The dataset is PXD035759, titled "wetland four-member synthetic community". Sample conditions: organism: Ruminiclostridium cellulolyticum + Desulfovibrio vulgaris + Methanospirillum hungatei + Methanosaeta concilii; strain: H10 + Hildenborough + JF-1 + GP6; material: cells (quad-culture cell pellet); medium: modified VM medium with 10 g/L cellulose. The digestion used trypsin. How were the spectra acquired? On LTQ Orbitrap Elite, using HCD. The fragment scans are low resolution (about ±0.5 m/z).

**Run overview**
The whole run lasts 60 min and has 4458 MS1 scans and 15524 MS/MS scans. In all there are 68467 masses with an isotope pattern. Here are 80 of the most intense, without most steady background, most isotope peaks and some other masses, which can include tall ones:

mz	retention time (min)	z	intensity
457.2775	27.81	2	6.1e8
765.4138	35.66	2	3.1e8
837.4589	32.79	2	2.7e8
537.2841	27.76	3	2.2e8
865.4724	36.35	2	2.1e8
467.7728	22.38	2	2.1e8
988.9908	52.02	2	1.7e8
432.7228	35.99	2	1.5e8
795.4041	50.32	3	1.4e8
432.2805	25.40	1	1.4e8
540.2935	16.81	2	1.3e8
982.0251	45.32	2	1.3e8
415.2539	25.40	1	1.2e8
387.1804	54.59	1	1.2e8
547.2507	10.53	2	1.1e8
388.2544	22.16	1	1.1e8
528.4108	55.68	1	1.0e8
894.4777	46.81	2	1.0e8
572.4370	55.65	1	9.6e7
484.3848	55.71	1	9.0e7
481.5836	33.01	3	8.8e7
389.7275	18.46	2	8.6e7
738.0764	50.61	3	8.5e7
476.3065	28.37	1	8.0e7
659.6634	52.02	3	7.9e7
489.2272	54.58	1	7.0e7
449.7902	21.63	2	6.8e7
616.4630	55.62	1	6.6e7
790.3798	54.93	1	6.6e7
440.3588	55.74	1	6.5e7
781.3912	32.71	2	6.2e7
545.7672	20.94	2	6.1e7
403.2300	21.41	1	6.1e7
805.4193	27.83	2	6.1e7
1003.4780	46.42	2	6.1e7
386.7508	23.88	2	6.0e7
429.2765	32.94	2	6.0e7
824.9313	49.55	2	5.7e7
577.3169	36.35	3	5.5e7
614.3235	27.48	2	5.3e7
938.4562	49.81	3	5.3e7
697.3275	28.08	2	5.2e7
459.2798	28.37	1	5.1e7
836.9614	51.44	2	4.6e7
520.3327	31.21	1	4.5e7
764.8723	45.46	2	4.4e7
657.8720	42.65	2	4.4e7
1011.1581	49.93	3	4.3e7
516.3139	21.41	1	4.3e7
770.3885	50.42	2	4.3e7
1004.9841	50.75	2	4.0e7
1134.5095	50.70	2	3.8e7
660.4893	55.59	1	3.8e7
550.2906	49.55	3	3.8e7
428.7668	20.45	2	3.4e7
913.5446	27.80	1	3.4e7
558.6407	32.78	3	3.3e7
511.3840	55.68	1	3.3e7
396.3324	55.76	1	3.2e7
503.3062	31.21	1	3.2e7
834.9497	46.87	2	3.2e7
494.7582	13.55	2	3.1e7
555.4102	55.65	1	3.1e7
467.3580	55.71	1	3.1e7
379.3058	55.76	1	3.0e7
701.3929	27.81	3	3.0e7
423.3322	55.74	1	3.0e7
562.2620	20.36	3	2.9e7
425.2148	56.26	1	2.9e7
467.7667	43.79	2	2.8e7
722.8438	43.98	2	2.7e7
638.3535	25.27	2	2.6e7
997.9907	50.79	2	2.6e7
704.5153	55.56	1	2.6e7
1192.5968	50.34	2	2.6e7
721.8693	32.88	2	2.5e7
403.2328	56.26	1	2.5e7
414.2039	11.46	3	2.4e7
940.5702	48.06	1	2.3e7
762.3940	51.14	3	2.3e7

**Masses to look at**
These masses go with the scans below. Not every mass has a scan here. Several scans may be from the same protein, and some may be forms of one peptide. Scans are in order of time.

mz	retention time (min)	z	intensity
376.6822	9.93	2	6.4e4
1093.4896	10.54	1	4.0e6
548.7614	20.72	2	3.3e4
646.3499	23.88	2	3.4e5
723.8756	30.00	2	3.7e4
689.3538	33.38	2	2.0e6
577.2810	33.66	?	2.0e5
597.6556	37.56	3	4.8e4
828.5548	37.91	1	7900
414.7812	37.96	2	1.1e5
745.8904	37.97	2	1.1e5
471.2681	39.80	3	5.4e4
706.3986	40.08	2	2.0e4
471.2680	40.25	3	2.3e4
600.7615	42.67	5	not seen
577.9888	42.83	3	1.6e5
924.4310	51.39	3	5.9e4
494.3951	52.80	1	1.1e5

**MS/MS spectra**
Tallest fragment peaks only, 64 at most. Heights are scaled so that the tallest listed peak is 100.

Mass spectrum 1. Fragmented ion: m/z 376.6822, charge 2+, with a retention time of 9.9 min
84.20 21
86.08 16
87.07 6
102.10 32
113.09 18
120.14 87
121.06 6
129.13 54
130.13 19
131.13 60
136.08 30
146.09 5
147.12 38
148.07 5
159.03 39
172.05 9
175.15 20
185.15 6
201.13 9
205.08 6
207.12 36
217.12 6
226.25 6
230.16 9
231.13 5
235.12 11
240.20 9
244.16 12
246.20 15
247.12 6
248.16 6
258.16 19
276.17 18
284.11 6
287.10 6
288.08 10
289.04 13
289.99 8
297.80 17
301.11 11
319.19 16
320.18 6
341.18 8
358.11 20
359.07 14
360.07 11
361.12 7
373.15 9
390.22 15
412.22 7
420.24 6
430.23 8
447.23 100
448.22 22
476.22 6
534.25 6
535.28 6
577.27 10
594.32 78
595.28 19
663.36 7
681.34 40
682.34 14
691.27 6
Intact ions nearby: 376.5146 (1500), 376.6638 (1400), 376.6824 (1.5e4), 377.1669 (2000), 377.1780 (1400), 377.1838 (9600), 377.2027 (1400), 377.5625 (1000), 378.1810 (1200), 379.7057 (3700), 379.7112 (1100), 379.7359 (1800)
Fragment matches: 147.12 y(1)+ +K, 276.17 y(2)+ +E, 390.22 y(3)+ +N, 447.23 y(4)+ +G, 594.32 y(5)+ +F, 297.80 y(5)++, 681.34 y(6)+ +S, 341.18 y(6)++, 159.03 b(2)+ +AS, 129.13 y(1)-H2O+, 258.16 y(2)-H2O+, 373.15 y(3)-NH3+, 430.23 y(4)-NH3+, 577.27 y(5)-NH3+, 663.36 y(6)-H2O+, 288.08 b(3)-H2O+, 131.13 a(2)+, 120.14 immonium F, 448.22 y(4)+ M+1, 595.28 y(5)+ M+1, 682.34 y(6)+ M+1
Peptide: ASFGNEK
Chance of being right: 0.99
Close rivals: none
Protein: Large ribosomal subunit protein uL1 (rplA, B8I5M9)

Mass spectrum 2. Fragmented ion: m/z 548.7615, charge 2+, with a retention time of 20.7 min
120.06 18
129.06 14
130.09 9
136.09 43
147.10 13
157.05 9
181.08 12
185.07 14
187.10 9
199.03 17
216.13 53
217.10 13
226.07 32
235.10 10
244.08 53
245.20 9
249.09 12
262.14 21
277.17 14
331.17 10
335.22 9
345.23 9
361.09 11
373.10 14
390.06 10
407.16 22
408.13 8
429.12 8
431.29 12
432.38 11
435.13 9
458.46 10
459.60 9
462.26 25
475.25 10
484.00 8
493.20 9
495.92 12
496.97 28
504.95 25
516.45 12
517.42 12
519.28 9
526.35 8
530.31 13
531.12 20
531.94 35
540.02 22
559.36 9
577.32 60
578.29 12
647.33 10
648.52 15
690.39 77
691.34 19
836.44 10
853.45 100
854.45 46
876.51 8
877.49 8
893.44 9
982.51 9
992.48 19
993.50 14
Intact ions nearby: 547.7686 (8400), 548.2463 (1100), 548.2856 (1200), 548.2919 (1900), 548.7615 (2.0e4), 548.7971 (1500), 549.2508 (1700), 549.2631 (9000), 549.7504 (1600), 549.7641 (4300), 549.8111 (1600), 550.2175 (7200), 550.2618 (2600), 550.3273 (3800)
Fragment matches: 147.10 y(1)+ +K, 262.14 y(2)+ +D, 361.09 y(3)+ +V, 462.26 y(4)+ +T, 577.32 y(5)+ +N[Deamidated], 690.39 y(6)+ +L, 853.45 y(7)+ +Y, 982.51 y(8)+ +E, 244.08 b(2)+ +NE, 407.16 b(3)+ +Y, 129.06 y(1)-H2O+, 836.44 y(7)-NH3+, 226.07 b(2)-H2O+, 390.06 b(3)-NH3+, 216.13 a(2)+, 540.02 prec-H2O++, 136.09 immonium Y, 408.13 b(3)+ M+1, 578.29 y(5)+ M+1, 691.34 y(6)+ M+1, 854.45 y(7)+ M+1
Peptide: NEYLN[Deamidated]TVDK
Chance of being right: 0.99
Close rivals: none
Protein: Copper amine oxidase domain protein (Ccel_1937, B8I3E2)

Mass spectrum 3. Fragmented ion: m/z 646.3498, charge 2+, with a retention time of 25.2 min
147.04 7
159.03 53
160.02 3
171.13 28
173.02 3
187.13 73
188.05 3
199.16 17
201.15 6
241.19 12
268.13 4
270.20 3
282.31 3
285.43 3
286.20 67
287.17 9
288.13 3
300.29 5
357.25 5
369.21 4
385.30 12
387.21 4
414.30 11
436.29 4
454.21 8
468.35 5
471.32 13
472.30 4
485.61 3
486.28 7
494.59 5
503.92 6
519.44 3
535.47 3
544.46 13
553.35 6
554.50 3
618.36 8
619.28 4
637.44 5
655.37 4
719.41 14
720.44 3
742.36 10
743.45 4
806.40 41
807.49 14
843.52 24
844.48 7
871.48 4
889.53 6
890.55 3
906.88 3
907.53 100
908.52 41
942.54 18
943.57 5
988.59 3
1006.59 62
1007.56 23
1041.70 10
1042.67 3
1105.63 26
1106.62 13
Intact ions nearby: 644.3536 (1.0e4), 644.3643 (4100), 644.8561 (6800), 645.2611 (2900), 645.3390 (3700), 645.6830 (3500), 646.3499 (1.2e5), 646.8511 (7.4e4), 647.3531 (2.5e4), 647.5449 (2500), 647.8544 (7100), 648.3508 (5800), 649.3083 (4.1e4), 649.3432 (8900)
Fragment matches: 147.04 y(1)+ +K, 414.30 y(4)+ +PGI, 471.32 y(5)+ +G, 618.36 y(6)+ +M[Oxidation], 719.41 y(7)+ +T, 806.40 y(8)+ +S, 907.53 y(9)+ +T, 1006.59 y(10)+ +V, 503.92 y(10)++, 1105.63 y(11)+ +V, 553.35 y(11)++, 187.13 b(2)+ +SV, 286.20 b(3)+ +V, 385.30 b(4)+ +V, 486.28 b(5)+ +T, 300.29 y(3)-NH3+, 889.53 y(9)-H2O+, 988.59 y(10)-H2O+, 544.46 y(11)-H2O++, 268.13 b(3)-H2O+, 468.35 b(5)-H2O+, 159.03 a(2)+, 357.25 a(4)+, 454.21 y(9)++ or y(5)-NH3+, 637.44 prec-H2O++, 472.30 y(5)+ M+1, 619.28 y(6)+ M+1, 720.44 y(7)+ M+1, 807.49 y(8)+ M+1, 908.52 y(9)+ M+1, 1007.56 y(10)+ M+1, 1106.62 y(11)+ M+1
Peptide: SVVVTSTM[Oxidation]GPGIK
Chance of being right: 0.99
Close rivals: none
Protein: Large ribosomal subunit protein uL1 (rplA, B8I5M9)

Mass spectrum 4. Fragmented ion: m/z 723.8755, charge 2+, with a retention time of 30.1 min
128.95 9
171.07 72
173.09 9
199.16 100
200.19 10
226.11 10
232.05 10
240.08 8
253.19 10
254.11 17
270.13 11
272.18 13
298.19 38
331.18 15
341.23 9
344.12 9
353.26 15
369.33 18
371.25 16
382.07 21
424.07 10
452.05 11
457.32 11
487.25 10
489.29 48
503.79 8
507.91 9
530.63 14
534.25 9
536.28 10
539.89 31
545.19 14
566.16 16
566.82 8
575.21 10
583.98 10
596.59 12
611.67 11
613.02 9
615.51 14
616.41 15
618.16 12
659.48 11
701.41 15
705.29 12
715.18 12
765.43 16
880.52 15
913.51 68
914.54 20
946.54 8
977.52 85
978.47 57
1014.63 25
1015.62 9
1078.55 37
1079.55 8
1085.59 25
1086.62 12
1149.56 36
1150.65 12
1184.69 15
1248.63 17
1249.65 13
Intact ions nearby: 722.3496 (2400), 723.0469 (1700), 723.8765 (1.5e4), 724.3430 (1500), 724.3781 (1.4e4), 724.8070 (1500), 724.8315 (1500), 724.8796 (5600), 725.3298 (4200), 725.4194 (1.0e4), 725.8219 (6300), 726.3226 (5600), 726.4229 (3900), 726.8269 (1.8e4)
Fragment matches: 232.05 y(2)+ +GR, 331.18 y(3)+ +V, 487.25 y(5)+ +GV, 765.43 y(7)+ +M[Oxidation]M, 880.52 y(8)+ +D, 977.52 y(9)+ +P, 489.29 y(9)++, 1078.55 y(10)+ +T, 539.89 y(10)++, 1149.56 y(11)+ +A, 1248.63 y(12)+ +V, 199.16 b(2)+ +VV, 298.19 b(3)+ +V, 369.33 b(4)+ +A, 171.07 a(2)+, 341.23 a(4)+, 715.18 prec-H2O++, 978.47 y(9)+ M+1, 1079.55 y(10)+ M+1, 1150.65 y(11)+ M+1, 1249.65 y(12)+ M+1
Peptide: VVVATPDM[Oxidation]MGVVGR
Chance of being right: 0.65
Close rivals: VVVATPDMM[Oxidation]GVVGR (confidence 0.30)
Positional isomers that this scan does not fully resolve.
Protein: Large ribosomal subunit protein uL1 (rplA, B8I5M9)

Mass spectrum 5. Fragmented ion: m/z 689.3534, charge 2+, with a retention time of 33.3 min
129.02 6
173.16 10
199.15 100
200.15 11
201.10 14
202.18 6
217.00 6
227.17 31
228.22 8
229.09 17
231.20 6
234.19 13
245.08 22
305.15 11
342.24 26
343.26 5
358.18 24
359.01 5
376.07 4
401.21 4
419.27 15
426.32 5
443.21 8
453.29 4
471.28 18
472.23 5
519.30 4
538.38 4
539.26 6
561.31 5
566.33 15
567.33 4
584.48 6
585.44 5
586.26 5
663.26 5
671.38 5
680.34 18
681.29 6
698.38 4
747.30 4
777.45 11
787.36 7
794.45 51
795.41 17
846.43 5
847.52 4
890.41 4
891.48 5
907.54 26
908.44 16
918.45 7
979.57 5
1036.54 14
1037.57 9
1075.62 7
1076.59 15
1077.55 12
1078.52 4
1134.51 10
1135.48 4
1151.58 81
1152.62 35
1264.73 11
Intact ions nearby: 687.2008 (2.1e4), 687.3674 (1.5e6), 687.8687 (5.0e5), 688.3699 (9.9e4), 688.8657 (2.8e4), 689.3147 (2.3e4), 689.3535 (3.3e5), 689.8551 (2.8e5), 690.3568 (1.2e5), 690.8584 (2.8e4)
Fragment matches: 234.19 y(2)+ +SK, 305.15 y(3)+ +A, 419.27 y(4)+ +N, 794.45 y(7)+ +NNF, 907.54 y(8)+ +I, 1036.54 y(9)+ +E, 1151.58 y(10)+ +D, 1264.73 y(11)+ +L, 227.17 b(2)+ +LL, 342.24 b(3)+ +D, 471.28 b(4)+ +E, 584.48 b(5)+ +I, 698.38 b(6)+ +N, 401.21 y(4)-H2O+, 663.26 y(6)-NH3+, 777.45 y(7)-NH3+, 890.41 y(8)-NH3+, 1134.51 y(10)-NH3+, 453.29 b(4)-H2O+, 199.15 a(2)+, 443.21 a(4)+, 566.33 y(5)+ or b(5)-H2O+, 472.23 b(4)+ M+1, 908.44 y(8)+ M+1, 1037.57 y(9)+ M+1, 1135.48 y(10)-NH3+ M+1, 1152.62 y(10)+ M+1
Peptide: LLDEINNFNASK
Chance of being right: 0.99
Close rivals: none
Protein: Copper amine oxidase domain protein (Ccel_1937, B8I3E2)

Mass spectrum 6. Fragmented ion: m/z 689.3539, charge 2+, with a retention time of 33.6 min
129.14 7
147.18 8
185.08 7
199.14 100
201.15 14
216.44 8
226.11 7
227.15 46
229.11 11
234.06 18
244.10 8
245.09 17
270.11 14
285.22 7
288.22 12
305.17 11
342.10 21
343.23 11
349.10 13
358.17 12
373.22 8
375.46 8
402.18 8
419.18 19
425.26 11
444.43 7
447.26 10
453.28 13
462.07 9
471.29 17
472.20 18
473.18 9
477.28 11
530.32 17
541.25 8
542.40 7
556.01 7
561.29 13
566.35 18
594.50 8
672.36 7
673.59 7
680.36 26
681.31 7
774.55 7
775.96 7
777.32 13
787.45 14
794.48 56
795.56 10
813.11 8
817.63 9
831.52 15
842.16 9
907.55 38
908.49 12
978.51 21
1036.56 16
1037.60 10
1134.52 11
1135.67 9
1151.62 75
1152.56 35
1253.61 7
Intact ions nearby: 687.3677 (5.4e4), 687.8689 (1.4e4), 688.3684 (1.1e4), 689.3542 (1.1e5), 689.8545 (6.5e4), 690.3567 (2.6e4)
Same precursor as scan 5 and at about the same time. Recurring here: scan 5's b(4)+, y(2)+, y(3)+, y(4)+, y(7)+, y(8)+, y(9)+ and y(10)+.
Fragment matches: 147.18 y(1)+ +K, 234.06 y(2)+ +S, 305.17 y(3)+ +A, 419.18 y(4)+ +N, 794.48 y(7)+ +NNF, 907.55 y(8)+ +I, 1036.56 y(9)+ +E, 1151.62 y(10)+ +D, 227.15 b(2)+ +LL, 342.10 b(3)+ +D, 471.29 b(4)+ +E, 129.14 y(1)-H2O+, 288.22 y(3)-NH3+, 402.18 y(4)-NH3+, 1134.52 y(10)-NH3+, 453.28 b(4)-H2O+, 199.14 a(2)+, 566.35 y(5)+ or b(5)-H2O+, 795.56 y(7)+ M+1, 908.49 y(8)+ M+1, 1037.60 y(9)+ M+1, 1135.67 y(10)-NH3+ M+1, 1152.56 y(10)+ M+1
Peptide: LLDEINNFNASK
Chance of being right: 0.99
Close rivals: none
Protein: Copper amine oxidase domain protein (Ccel_1937, B8I3E2)

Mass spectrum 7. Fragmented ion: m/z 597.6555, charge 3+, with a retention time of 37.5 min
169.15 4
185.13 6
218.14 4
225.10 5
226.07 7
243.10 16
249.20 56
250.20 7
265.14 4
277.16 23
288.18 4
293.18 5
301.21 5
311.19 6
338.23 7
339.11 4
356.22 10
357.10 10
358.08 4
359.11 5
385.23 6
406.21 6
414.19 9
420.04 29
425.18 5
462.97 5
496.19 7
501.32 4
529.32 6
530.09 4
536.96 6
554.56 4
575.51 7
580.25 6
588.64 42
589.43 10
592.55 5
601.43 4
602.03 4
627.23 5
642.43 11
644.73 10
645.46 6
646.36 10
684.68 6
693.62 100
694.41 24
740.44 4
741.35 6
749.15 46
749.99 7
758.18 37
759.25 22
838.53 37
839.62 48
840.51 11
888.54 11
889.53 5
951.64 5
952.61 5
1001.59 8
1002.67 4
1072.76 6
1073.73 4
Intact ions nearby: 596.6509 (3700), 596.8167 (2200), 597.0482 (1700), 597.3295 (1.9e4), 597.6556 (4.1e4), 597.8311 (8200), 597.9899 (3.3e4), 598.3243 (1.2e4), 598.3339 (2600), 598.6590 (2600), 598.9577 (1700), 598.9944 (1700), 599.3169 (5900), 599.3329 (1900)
Fragment matches: 218.14 y(2)+ +AK, 288.18 y(5)++ +QKT, 646.36 y(6)+ +A, 888.54 y(8)+ +EL, 1001.59 y(9)+ +L, 501.32 y(9)++, 1072.76 y(10)+ +A, 536.96 y(10)++, 601.43 y(11)++ +E, 644.73 y(12)++ +S, 693.62 y(13)++ +P, 758.18 y(14)++ +E, 839.62 y(15)++ +Y, 277.16 b(2)+ +LY, 406.21 b(3)+ +E, 301.21 y(3)-H2O+, 249.20 a(2)+, 889.53 y(8)+ M+1, 1002.67 y(9)+ M+1, 1073.73 y(10)+ M+1
Peptide: LYEPSEALELAQKTAK
Chance of being right: 0.99
Close rivals: none
Protein: Large ribosomal subunit protein uL1 (rplA, B8I5M9)

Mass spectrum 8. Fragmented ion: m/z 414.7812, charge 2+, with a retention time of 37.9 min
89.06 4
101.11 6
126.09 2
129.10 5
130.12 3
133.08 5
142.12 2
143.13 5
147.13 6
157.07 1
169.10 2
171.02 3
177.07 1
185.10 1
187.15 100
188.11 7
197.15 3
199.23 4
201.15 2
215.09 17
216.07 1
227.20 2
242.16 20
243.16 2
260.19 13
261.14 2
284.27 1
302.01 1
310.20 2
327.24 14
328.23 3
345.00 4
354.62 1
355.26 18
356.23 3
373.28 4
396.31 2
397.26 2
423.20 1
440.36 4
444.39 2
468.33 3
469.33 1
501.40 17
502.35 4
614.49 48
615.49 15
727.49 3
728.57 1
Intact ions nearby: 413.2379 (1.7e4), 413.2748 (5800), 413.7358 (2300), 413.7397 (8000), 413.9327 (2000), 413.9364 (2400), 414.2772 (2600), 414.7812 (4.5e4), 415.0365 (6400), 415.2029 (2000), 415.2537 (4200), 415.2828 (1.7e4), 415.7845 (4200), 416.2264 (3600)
Fragment matches: 147.13 y(1)+ +K, 260.19 y(2)+ +I, 373.28 y(3)+ +I, 501.40 y(5)+ +GA, 614.49 y(6)+ +L, 727.49 y(7)+ +L, 215.09 b(2)+ +TL, 328.23 b(3)+ +L, 129.10 y(1)-H2O+, 242.16 y(2)-H2O+, 355.26 y(3)-H2O+, 197.15 b(2)-H2O+, 187.15 a(2)+, 502.35 y(5)+ M+1, 615.49 y(6)+ M+1, 728.57 y(7)+ M+1
Peptide: TLLGAIIK
Chance of being right: 0.99
Close rivals: none
Protein: Large ribosomal subunit protein uL1 (rplA, B8I5M9)

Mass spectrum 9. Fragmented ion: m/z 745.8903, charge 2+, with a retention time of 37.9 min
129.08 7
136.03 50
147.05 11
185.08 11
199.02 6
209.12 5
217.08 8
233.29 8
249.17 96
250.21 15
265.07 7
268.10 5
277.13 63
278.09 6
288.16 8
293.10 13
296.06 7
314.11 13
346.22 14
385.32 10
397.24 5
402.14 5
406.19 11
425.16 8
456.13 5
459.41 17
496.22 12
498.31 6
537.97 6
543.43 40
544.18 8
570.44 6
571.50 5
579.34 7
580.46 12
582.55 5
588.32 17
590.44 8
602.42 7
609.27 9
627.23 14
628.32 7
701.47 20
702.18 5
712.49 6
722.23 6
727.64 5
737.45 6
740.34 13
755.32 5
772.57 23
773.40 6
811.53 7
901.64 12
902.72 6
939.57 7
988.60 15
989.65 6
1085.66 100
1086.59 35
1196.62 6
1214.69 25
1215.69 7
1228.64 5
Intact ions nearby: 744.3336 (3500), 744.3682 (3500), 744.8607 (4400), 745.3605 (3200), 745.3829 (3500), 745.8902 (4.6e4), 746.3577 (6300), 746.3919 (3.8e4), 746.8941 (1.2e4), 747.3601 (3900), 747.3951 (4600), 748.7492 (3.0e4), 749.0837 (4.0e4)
Relative to scan 7, this peptide measures about 300.18 Da lighter. Shared peaks include that scan's b(2)+ and b(3)+. Shifted by that mass, divided by the ion's charge: scan 7's y(6)+ to 346.22 (y(3)+ here), y(8)+ to 588.32 (y(5)+ here), y(9)+ to 701.47 (y(6)+ here), y(10)+ to 772.57 (y(7)+ here), y(13)++ to 543.43 (y(10)++ here).
Fragment matches: 147.05 y(1)+ +K, 346.22 y(3)+ +AQ, 459.41 y(4)+ +L, 588.32 y(5)+ +E, 701.47 y(6)+ +L, 772.57 y(7)+ +A, 901.64 y(8)+ +E, 988.60 y(9)+ +S, 1085.66 y(10)+ +P, 543.43 y(10)++, 1214.69 y(11)+ +E, 277.13 b(2)+ +LY, 406.19 b(3)+ +E, 590.44 b(5)+ +PS, 129.08 y(1)-H2O+, 570.44 y(5)-H2O+, 1196.62 y(11)-H2O+, 249.17 a(2)+, 136.03 immonium Y, 773.40 y(7)+ M+1, 902.72 y(8)+ M+1, 989.65 y(9)+ M+1, 1086.59 y(10)+ M+1, 1215.69 y(11)+ M+1
Peptide: LYEPSEALELAQK
Chance of being right: 0.99
Close rivals: none
Protein: Large ribosomal subunit protein uL1 (rplA, B8I5M9)

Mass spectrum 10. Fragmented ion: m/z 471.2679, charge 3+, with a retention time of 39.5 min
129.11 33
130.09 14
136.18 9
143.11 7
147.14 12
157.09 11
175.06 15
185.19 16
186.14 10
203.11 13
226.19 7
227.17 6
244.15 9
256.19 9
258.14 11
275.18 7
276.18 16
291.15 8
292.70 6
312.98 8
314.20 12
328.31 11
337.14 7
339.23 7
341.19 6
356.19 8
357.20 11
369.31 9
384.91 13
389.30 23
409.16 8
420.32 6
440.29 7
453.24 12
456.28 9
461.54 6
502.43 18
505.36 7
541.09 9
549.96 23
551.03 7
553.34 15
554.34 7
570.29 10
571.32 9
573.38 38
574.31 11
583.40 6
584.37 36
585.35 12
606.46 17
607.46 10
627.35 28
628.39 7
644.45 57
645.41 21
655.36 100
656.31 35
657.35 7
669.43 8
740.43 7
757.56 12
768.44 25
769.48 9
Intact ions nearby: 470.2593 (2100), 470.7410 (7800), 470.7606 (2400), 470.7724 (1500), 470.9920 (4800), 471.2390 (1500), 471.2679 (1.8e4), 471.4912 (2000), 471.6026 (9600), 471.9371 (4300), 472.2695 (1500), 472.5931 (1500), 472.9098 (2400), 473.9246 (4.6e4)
Fragment matches: 147.14 y(1)+ +K, 276.18 y(2)+ +E, 389.30 y(3)+ +L, 502.43 y(4)+ +I, 573.38 y(5)+ +A, 644.45 y(6)+ +A, 757.56 y(7)+ +L, 584.37 b(6)+, 292.70 b(6)++, 655.36 b(7)+ +A, 328.31 b(7)++, 768.44 b(8)+ +L, 384.91 b(8)++, 420.32 b(9)++ +A, 129.11 y(1)-H2O+, 337.14 b(3)-H2O+, 453.24 b(4)-NH3+, 258.14 b(2)+ or y(2)-H2O+, 574.31 y(5)+ M+1, 585.35 b(6)+ M+1, 645.41 y(6)+ M+1, 656.31 b(7)+ M+1, 769.48 b(8)+ M+1
Peptide: TRPDGGALAAILEK
Chance of being right: 0.99
Close rivals: none
Protein: Biotin carboxylase (Ccel_0963, B8I965)

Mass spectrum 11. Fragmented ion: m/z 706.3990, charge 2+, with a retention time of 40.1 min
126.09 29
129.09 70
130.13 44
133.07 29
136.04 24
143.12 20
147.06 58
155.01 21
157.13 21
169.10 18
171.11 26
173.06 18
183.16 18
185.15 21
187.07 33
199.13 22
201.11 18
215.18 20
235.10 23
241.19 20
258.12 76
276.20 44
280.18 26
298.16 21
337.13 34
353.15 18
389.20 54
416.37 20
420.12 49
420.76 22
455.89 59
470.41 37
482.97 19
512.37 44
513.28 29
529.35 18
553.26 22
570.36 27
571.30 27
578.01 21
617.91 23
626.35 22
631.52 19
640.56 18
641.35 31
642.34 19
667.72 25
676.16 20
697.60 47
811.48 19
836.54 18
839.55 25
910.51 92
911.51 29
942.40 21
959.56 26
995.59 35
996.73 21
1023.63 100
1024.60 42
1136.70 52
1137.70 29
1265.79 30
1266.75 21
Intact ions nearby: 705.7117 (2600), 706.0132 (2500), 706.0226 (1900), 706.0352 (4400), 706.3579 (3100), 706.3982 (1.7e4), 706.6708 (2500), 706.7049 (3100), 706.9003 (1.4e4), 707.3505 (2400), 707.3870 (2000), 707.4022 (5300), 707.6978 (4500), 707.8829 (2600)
The same neutral mass as scan 10, at another charge. The peaks in common include that scan's y(1)+, y(2)+ and y(3)+.
Fragment matches: 147.06 y(1)+ +K, 276.20 y(2)+ +E, 389.20 y(3)+ +L, 942.40 y(10)+, 529.35 y(11)++ +D, 578.01 y(12)++ +P, 258.12 b(2)+ +TR, 470.41 b(4)+ +PD, 839.55 b(9)+, 910.51 b(10)+ +A, 455.89 b(10)++, 1023.63 b(11)+ +I, 512.37 b(11)++, 1136.70 b(12)+ +L, 1265.79 b(13)+ +E, 129.09 y(1)-H2O+, 626.35 y(6)-H2O+, 241.19 b(2)-NH3+, 337.13 b(3)-H2O+, 811.48 y(8)-NH3+ or a(9)+, 697.60 prec-H2O++, 911.51 b(10)+ M+1, 1024.60 b(11)+ M+1, 1137.70 b(12)+ M+1, 1266.75 b(13)+ M+1
Peptide: TRPDGGALAAILEK
Chance of being right: 0.99
Close rivals: none
Protein: Biotin carboxylase (Ccel_0963, B8I965)

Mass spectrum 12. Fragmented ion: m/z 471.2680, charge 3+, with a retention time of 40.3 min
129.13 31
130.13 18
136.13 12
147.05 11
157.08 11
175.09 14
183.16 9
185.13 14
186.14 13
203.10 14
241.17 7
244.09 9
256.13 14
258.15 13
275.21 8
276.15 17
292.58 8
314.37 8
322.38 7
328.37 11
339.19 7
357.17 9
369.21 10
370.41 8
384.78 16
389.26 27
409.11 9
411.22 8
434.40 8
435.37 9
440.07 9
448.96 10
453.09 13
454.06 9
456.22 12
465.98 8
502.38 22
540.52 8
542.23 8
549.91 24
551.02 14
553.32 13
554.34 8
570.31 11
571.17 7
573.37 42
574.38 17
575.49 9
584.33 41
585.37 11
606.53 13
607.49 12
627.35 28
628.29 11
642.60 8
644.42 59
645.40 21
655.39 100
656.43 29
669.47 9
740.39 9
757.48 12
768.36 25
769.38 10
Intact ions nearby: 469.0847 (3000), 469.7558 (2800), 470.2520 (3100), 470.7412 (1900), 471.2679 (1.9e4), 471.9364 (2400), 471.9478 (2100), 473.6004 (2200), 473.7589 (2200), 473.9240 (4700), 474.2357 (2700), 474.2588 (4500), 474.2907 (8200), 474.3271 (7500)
The same precursor as scan 10. Shared peaks include scan 10's b(8)++, y(1)+, y(2)+, y(3)+, y(4)+, y(5)+, y(6)+ and y(7)+.
Fragment matches: 147.05 y(1)+ +K, 276.15 y(2)+ +E, 389.26 y(3)+ +L, 502.38 y(4)+ +I, 573.37 y(5)+ +A, 644.42 y(6)+ +A, 757.48 y(7)+ +L, 258.15 b(2)+ +TR, 584.33 b(6)+, 655.39 b(7)+ +A, 328.37 b(7)++, 768.36 b(8)+ +L, 384.78 b(8)++, 129.13 y(1)-H2O+, 241.17 b(2)-NH3+, 574.38 y(5)+ M+1, 585.37 b(6)+ M+1, 645.40 y(6)+ M+1, 656.43 b(7)+ M+1, 769.38 b(8)+ M+1
Peptide: TRPDGGALAAILEK
Chance of being right: 0.99
Close rivals: none
Protein: Biotin carboxylase (Ccel_0963, B8I965)

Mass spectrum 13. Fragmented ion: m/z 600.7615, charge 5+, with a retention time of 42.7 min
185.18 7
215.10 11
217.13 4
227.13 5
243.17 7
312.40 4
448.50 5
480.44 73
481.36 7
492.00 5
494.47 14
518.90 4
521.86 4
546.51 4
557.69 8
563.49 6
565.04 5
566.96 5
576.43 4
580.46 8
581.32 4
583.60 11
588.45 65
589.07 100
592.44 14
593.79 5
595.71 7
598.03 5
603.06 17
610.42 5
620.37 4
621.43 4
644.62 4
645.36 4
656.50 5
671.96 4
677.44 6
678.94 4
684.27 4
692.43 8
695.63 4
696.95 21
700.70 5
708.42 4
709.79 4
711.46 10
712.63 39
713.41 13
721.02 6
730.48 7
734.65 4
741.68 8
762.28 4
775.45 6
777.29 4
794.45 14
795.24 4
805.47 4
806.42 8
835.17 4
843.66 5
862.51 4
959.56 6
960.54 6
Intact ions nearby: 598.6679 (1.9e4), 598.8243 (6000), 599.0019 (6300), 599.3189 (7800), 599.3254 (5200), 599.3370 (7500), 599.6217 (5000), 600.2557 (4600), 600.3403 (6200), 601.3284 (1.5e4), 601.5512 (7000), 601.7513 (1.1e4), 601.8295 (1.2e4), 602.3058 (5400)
Fragment matches: none made
Peptide: no peptide assigned

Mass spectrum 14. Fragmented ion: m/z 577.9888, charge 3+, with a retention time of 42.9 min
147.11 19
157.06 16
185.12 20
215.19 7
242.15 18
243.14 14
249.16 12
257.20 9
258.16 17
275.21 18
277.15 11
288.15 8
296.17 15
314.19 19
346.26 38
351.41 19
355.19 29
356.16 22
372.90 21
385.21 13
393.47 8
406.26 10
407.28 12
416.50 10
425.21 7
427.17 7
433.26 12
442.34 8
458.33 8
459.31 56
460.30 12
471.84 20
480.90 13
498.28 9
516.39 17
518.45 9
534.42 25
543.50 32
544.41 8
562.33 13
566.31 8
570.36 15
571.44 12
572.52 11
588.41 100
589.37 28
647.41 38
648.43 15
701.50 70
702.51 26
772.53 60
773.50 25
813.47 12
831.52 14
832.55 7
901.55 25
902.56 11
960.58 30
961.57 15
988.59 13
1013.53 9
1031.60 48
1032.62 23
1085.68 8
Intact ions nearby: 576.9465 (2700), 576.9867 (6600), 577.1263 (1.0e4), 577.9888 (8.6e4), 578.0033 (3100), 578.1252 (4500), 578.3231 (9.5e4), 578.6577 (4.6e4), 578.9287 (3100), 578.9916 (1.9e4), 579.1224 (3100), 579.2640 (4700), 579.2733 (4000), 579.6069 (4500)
Relative to scan 9, this peptide measures about 241.18 Da heavier. The peaks in common include that scan's y(4)+, y(5)+, y(6)+, y(7)+, y(8)+, y(9)+, y(10)+ and y(10)++. Moved by the same mass: scan 9's b(2)+ to 518.45 (b(4)+ here), b(3)+ to 647.41 (b(5)+ here), b(5)+ to 831.52 (b(7)+ here).
Fragment matches: 147.11 y(1)+ +K, 275.21 y(2)+ +Q, 346.26 y(3)+ +A, 459.31 y(4)+ +L, 588.41 y(5)+ +E, 701.50 y(6)+ +L, 351.41 y(6)++, 772.53 y(7)+ +A, 901.55 y(8)+ +E, 988.59 y(9)+ +S, 1085.68 y(10)+ +P, 543.50 y(10)++, 242.15 b(2)+ +LK, 518.45 b(4)+ +LY, 647.41 b(5)+ +E, 372.90 b(6)++ +P, 831.52 b(7)+ +S, 416.50 b(7)++, 960.58 b(8)+ +E, 480.90 b(8)++, 1031.60 b(9)+ +A, 516.39 b(9)++, 257.20 y(2)-H2O+, 258.16 y(2)-NH3+, 570.36 y(5)-H2O+, 813.47 b(7)-H2O+, 407.28 b(7)-H2O++, 471.84 b(8)-H2O++, 1013.53 b(9)-H2O+, 442.34 y(4)-NH3+ or y(8)-H2O++, 460.30 y(4)+ M+1, 589.37 y(5)+ M+1, 648.43 b(5)+ M+1, 702.51 y(6)+ M+1, 773.50 y(7)+ M+1, 832.55 b(7)+ M+1, 902.56 y(8)+ M+1, 961.57 b(8)+ M+1, 1032.62 b(9)+ M+1
Peptide: LKLYEPSEALELAQK
Chance of being right: 0.99
Close rivals: none
Protein: Large ribosomal subunit protein uL1 (rplA, B8I5M9)

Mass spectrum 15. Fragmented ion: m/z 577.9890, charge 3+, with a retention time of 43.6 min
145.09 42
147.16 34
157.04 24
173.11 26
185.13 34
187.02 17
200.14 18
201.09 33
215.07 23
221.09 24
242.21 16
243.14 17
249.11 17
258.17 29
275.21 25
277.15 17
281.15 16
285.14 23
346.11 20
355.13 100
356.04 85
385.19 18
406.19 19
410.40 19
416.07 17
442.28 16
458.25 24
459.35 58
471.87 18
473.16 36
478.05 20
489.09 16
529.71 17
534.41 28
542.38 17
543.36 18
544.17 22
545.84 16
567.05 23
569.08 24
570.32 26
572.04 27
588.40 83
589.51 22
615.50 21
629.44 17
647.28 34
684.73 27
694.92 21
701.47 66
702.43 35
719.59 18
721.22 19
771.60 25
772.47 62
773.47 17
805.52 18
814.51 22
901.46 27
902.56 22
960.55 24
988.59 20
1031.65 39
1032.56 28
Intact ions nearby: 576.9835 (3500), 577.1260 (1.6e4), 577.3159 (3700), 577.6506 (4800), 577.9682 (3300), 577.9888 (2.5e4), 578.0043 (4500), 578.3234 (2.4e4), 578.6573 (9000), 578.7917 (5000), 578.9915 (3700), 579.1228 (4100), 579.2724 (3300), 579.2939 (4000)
Same precursor as scan 14. The peaks in common include that scan's y(3)+, y(4)+, y(5)+, y(6)+, y(7)+, y(8)+, y(9)+ and y(10)++.
Fragment matches: 147.16 y(1)+ +K, 275.21 y(2)+ +Q, 346.11 y(3)+ +A, 459.35 y(4)+ +L, 588.40 y(5)+ +E, 701.47 y(6)+ +L, 772.47 y(7)+ +A, 901.46 y(8)+ +E, 988.59 y(9)+ +S, 543.36 y(10)++ +P, 242.21 b(2)+ +LK, 647.28 b(5)+ +LYE, 960.55 b(8)+ +PSE, 1031.65 b(9)+ +A, 258.17 y(2)-NH3+, 570.32 y(5)-H2O+, 629.44 b(5)-H2O+, 471.87 b(8)-H2O++, 442.28 y(4)-NH3+ or y(8)-H2O++, 572.04 prec-H2O+++, 589.51 y(5)+ M+1, 702.43 y(6)+ M+1, 773.47 y(7)+ M+1, 1032.56 b(9)+ M+1
Peptide: LKLYEPSEALELAQK
Chance of being right: 0.99
Close rivals: none
Protein: Large ribosomal subunit protein uL1 (rplA, B8I5M9)

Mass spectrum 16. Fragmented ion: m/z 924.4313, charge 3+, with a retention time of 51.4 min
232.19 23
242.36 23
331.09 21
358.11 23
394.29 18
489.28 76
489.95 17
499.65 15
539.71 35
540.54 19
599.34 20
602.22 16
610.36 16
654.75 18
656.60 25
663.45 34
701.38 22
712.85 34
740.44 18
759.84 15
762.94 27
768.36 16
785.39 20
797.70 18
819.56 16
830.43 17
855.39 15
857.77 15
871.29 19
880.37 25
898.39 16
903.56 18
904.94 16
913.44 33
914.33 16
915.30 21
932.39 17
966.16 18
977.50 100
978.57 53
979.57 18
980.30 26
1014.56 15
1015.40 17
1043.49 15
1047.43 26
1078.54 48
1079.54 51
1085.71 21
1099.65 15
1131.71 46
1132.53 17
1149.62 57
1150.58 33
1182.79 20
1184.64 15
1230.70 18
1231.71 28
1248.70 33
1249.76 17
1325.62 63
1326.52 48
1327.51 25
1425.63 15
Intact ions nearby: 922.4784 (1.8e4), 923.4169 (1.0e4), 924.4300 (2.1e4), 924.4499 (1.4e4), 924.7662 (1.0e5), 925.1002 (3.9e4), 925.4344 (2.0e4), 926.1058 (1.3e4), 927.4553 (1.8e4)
Fragment matches: 232.19 y(2)+ +GR, 880.37 y(8)+, 977.50 y(9)+ +P, 489.28 y(9)++, 1078.54 y(10)+ +T, 539.71 y(10)++, 1149.62 y(11)+ +A, 1248.70 y(12)+ +V, 599.34 b(5)+, 785.39 b(6)+ +W, 932.39 b(7)+ +F, 1047.43 b(8)+ +D, 1325.62 b(10)+ +YD, 663.45 b(10)++, 712.85 b(11)++ +V, 768.36 b(6)-NH3+, 978.57 y(9)+ M+1, 1150.58 y(11)+ M+1, 1249.76 y(12)+ M+1, 1326.52 b(10)+ M+1
Peptide: IQNENWFDYDVVVATPDMM[Oxidation]GVVGR
Chance of being right: 0.60
Close rivals: IQNENWFDYDVVVATPDM[Oxidation]MGVVGR (confidence 0.40)
Positional isomers that this scan does not fully resolve.
Protein: Large ribosomal subunit protein uL1 (rplA, B8I5M9)

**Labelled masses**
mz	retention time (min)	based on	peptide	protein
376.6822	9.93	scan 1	ASFGNEK	rplA
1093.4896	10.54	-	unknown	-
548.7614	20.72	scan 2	NEYLN[Deamidated]TVDK	Copper amine oxidase domain protein (B8I3E2)
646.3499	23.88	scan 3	SVVVTSTM[Oxidation]GPGIK	rplA
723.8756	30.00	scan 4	VVVATPDM[Oxidation]MGVVGR (site uncertain)	rplA
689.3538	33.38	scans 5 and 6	LLDEINNFNASK	Copper amine oxidase domain protein (B8I3E2)
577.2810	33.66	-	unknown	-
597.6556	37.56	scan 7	LYEPSEALELAQKTAK	rplA
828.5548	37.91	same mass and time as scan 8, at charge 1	TLLGAIIK	rplA
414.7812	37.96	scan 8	TLLGAIIK	rplA
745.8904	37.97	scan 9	LYEPSEALELAQK	rplA
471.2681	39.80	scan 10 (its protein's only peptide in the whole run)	TRPDGGALAAILEK	Biotin carboxylase (B8I965) (rests on one peptide)
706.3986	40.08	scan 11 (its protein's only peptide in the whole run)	TRPDGGALAAILEK	Biotin carboxylase (B8I965) (rests on one peptide)
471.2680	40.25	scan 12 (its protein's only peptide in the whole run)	TRPDGGALAAILEK	Biotin carboxylase (B8I965) (rests on one peptide)
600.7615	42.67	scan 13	unknown	-
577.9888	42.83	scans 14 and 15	LKLYEPSEALELAQK	rplA
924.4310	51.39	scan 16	IQNENWFDYDVVVATPDMM[Oxidation]GVVGR (site uncertain)	rplA
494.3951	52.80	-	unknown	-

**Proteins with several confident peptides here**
- Scans 1, 3, 4, 7, 8, 9, 14, 15 and 16: 8 peptides of Large ribosomal subunit protein uL1 (rplA, B8I5M9). These scans cover residues 17-34, 103-126, 178-184, 191-198 and 211-223 of its 230 residues.
- Scans 2, 5 and 6: 2 peptides of Copper amine oxidase domain protein (Ccel_1937, B8I3E2). These scans cover residues 462-470 and 481-492 of its 647 residues.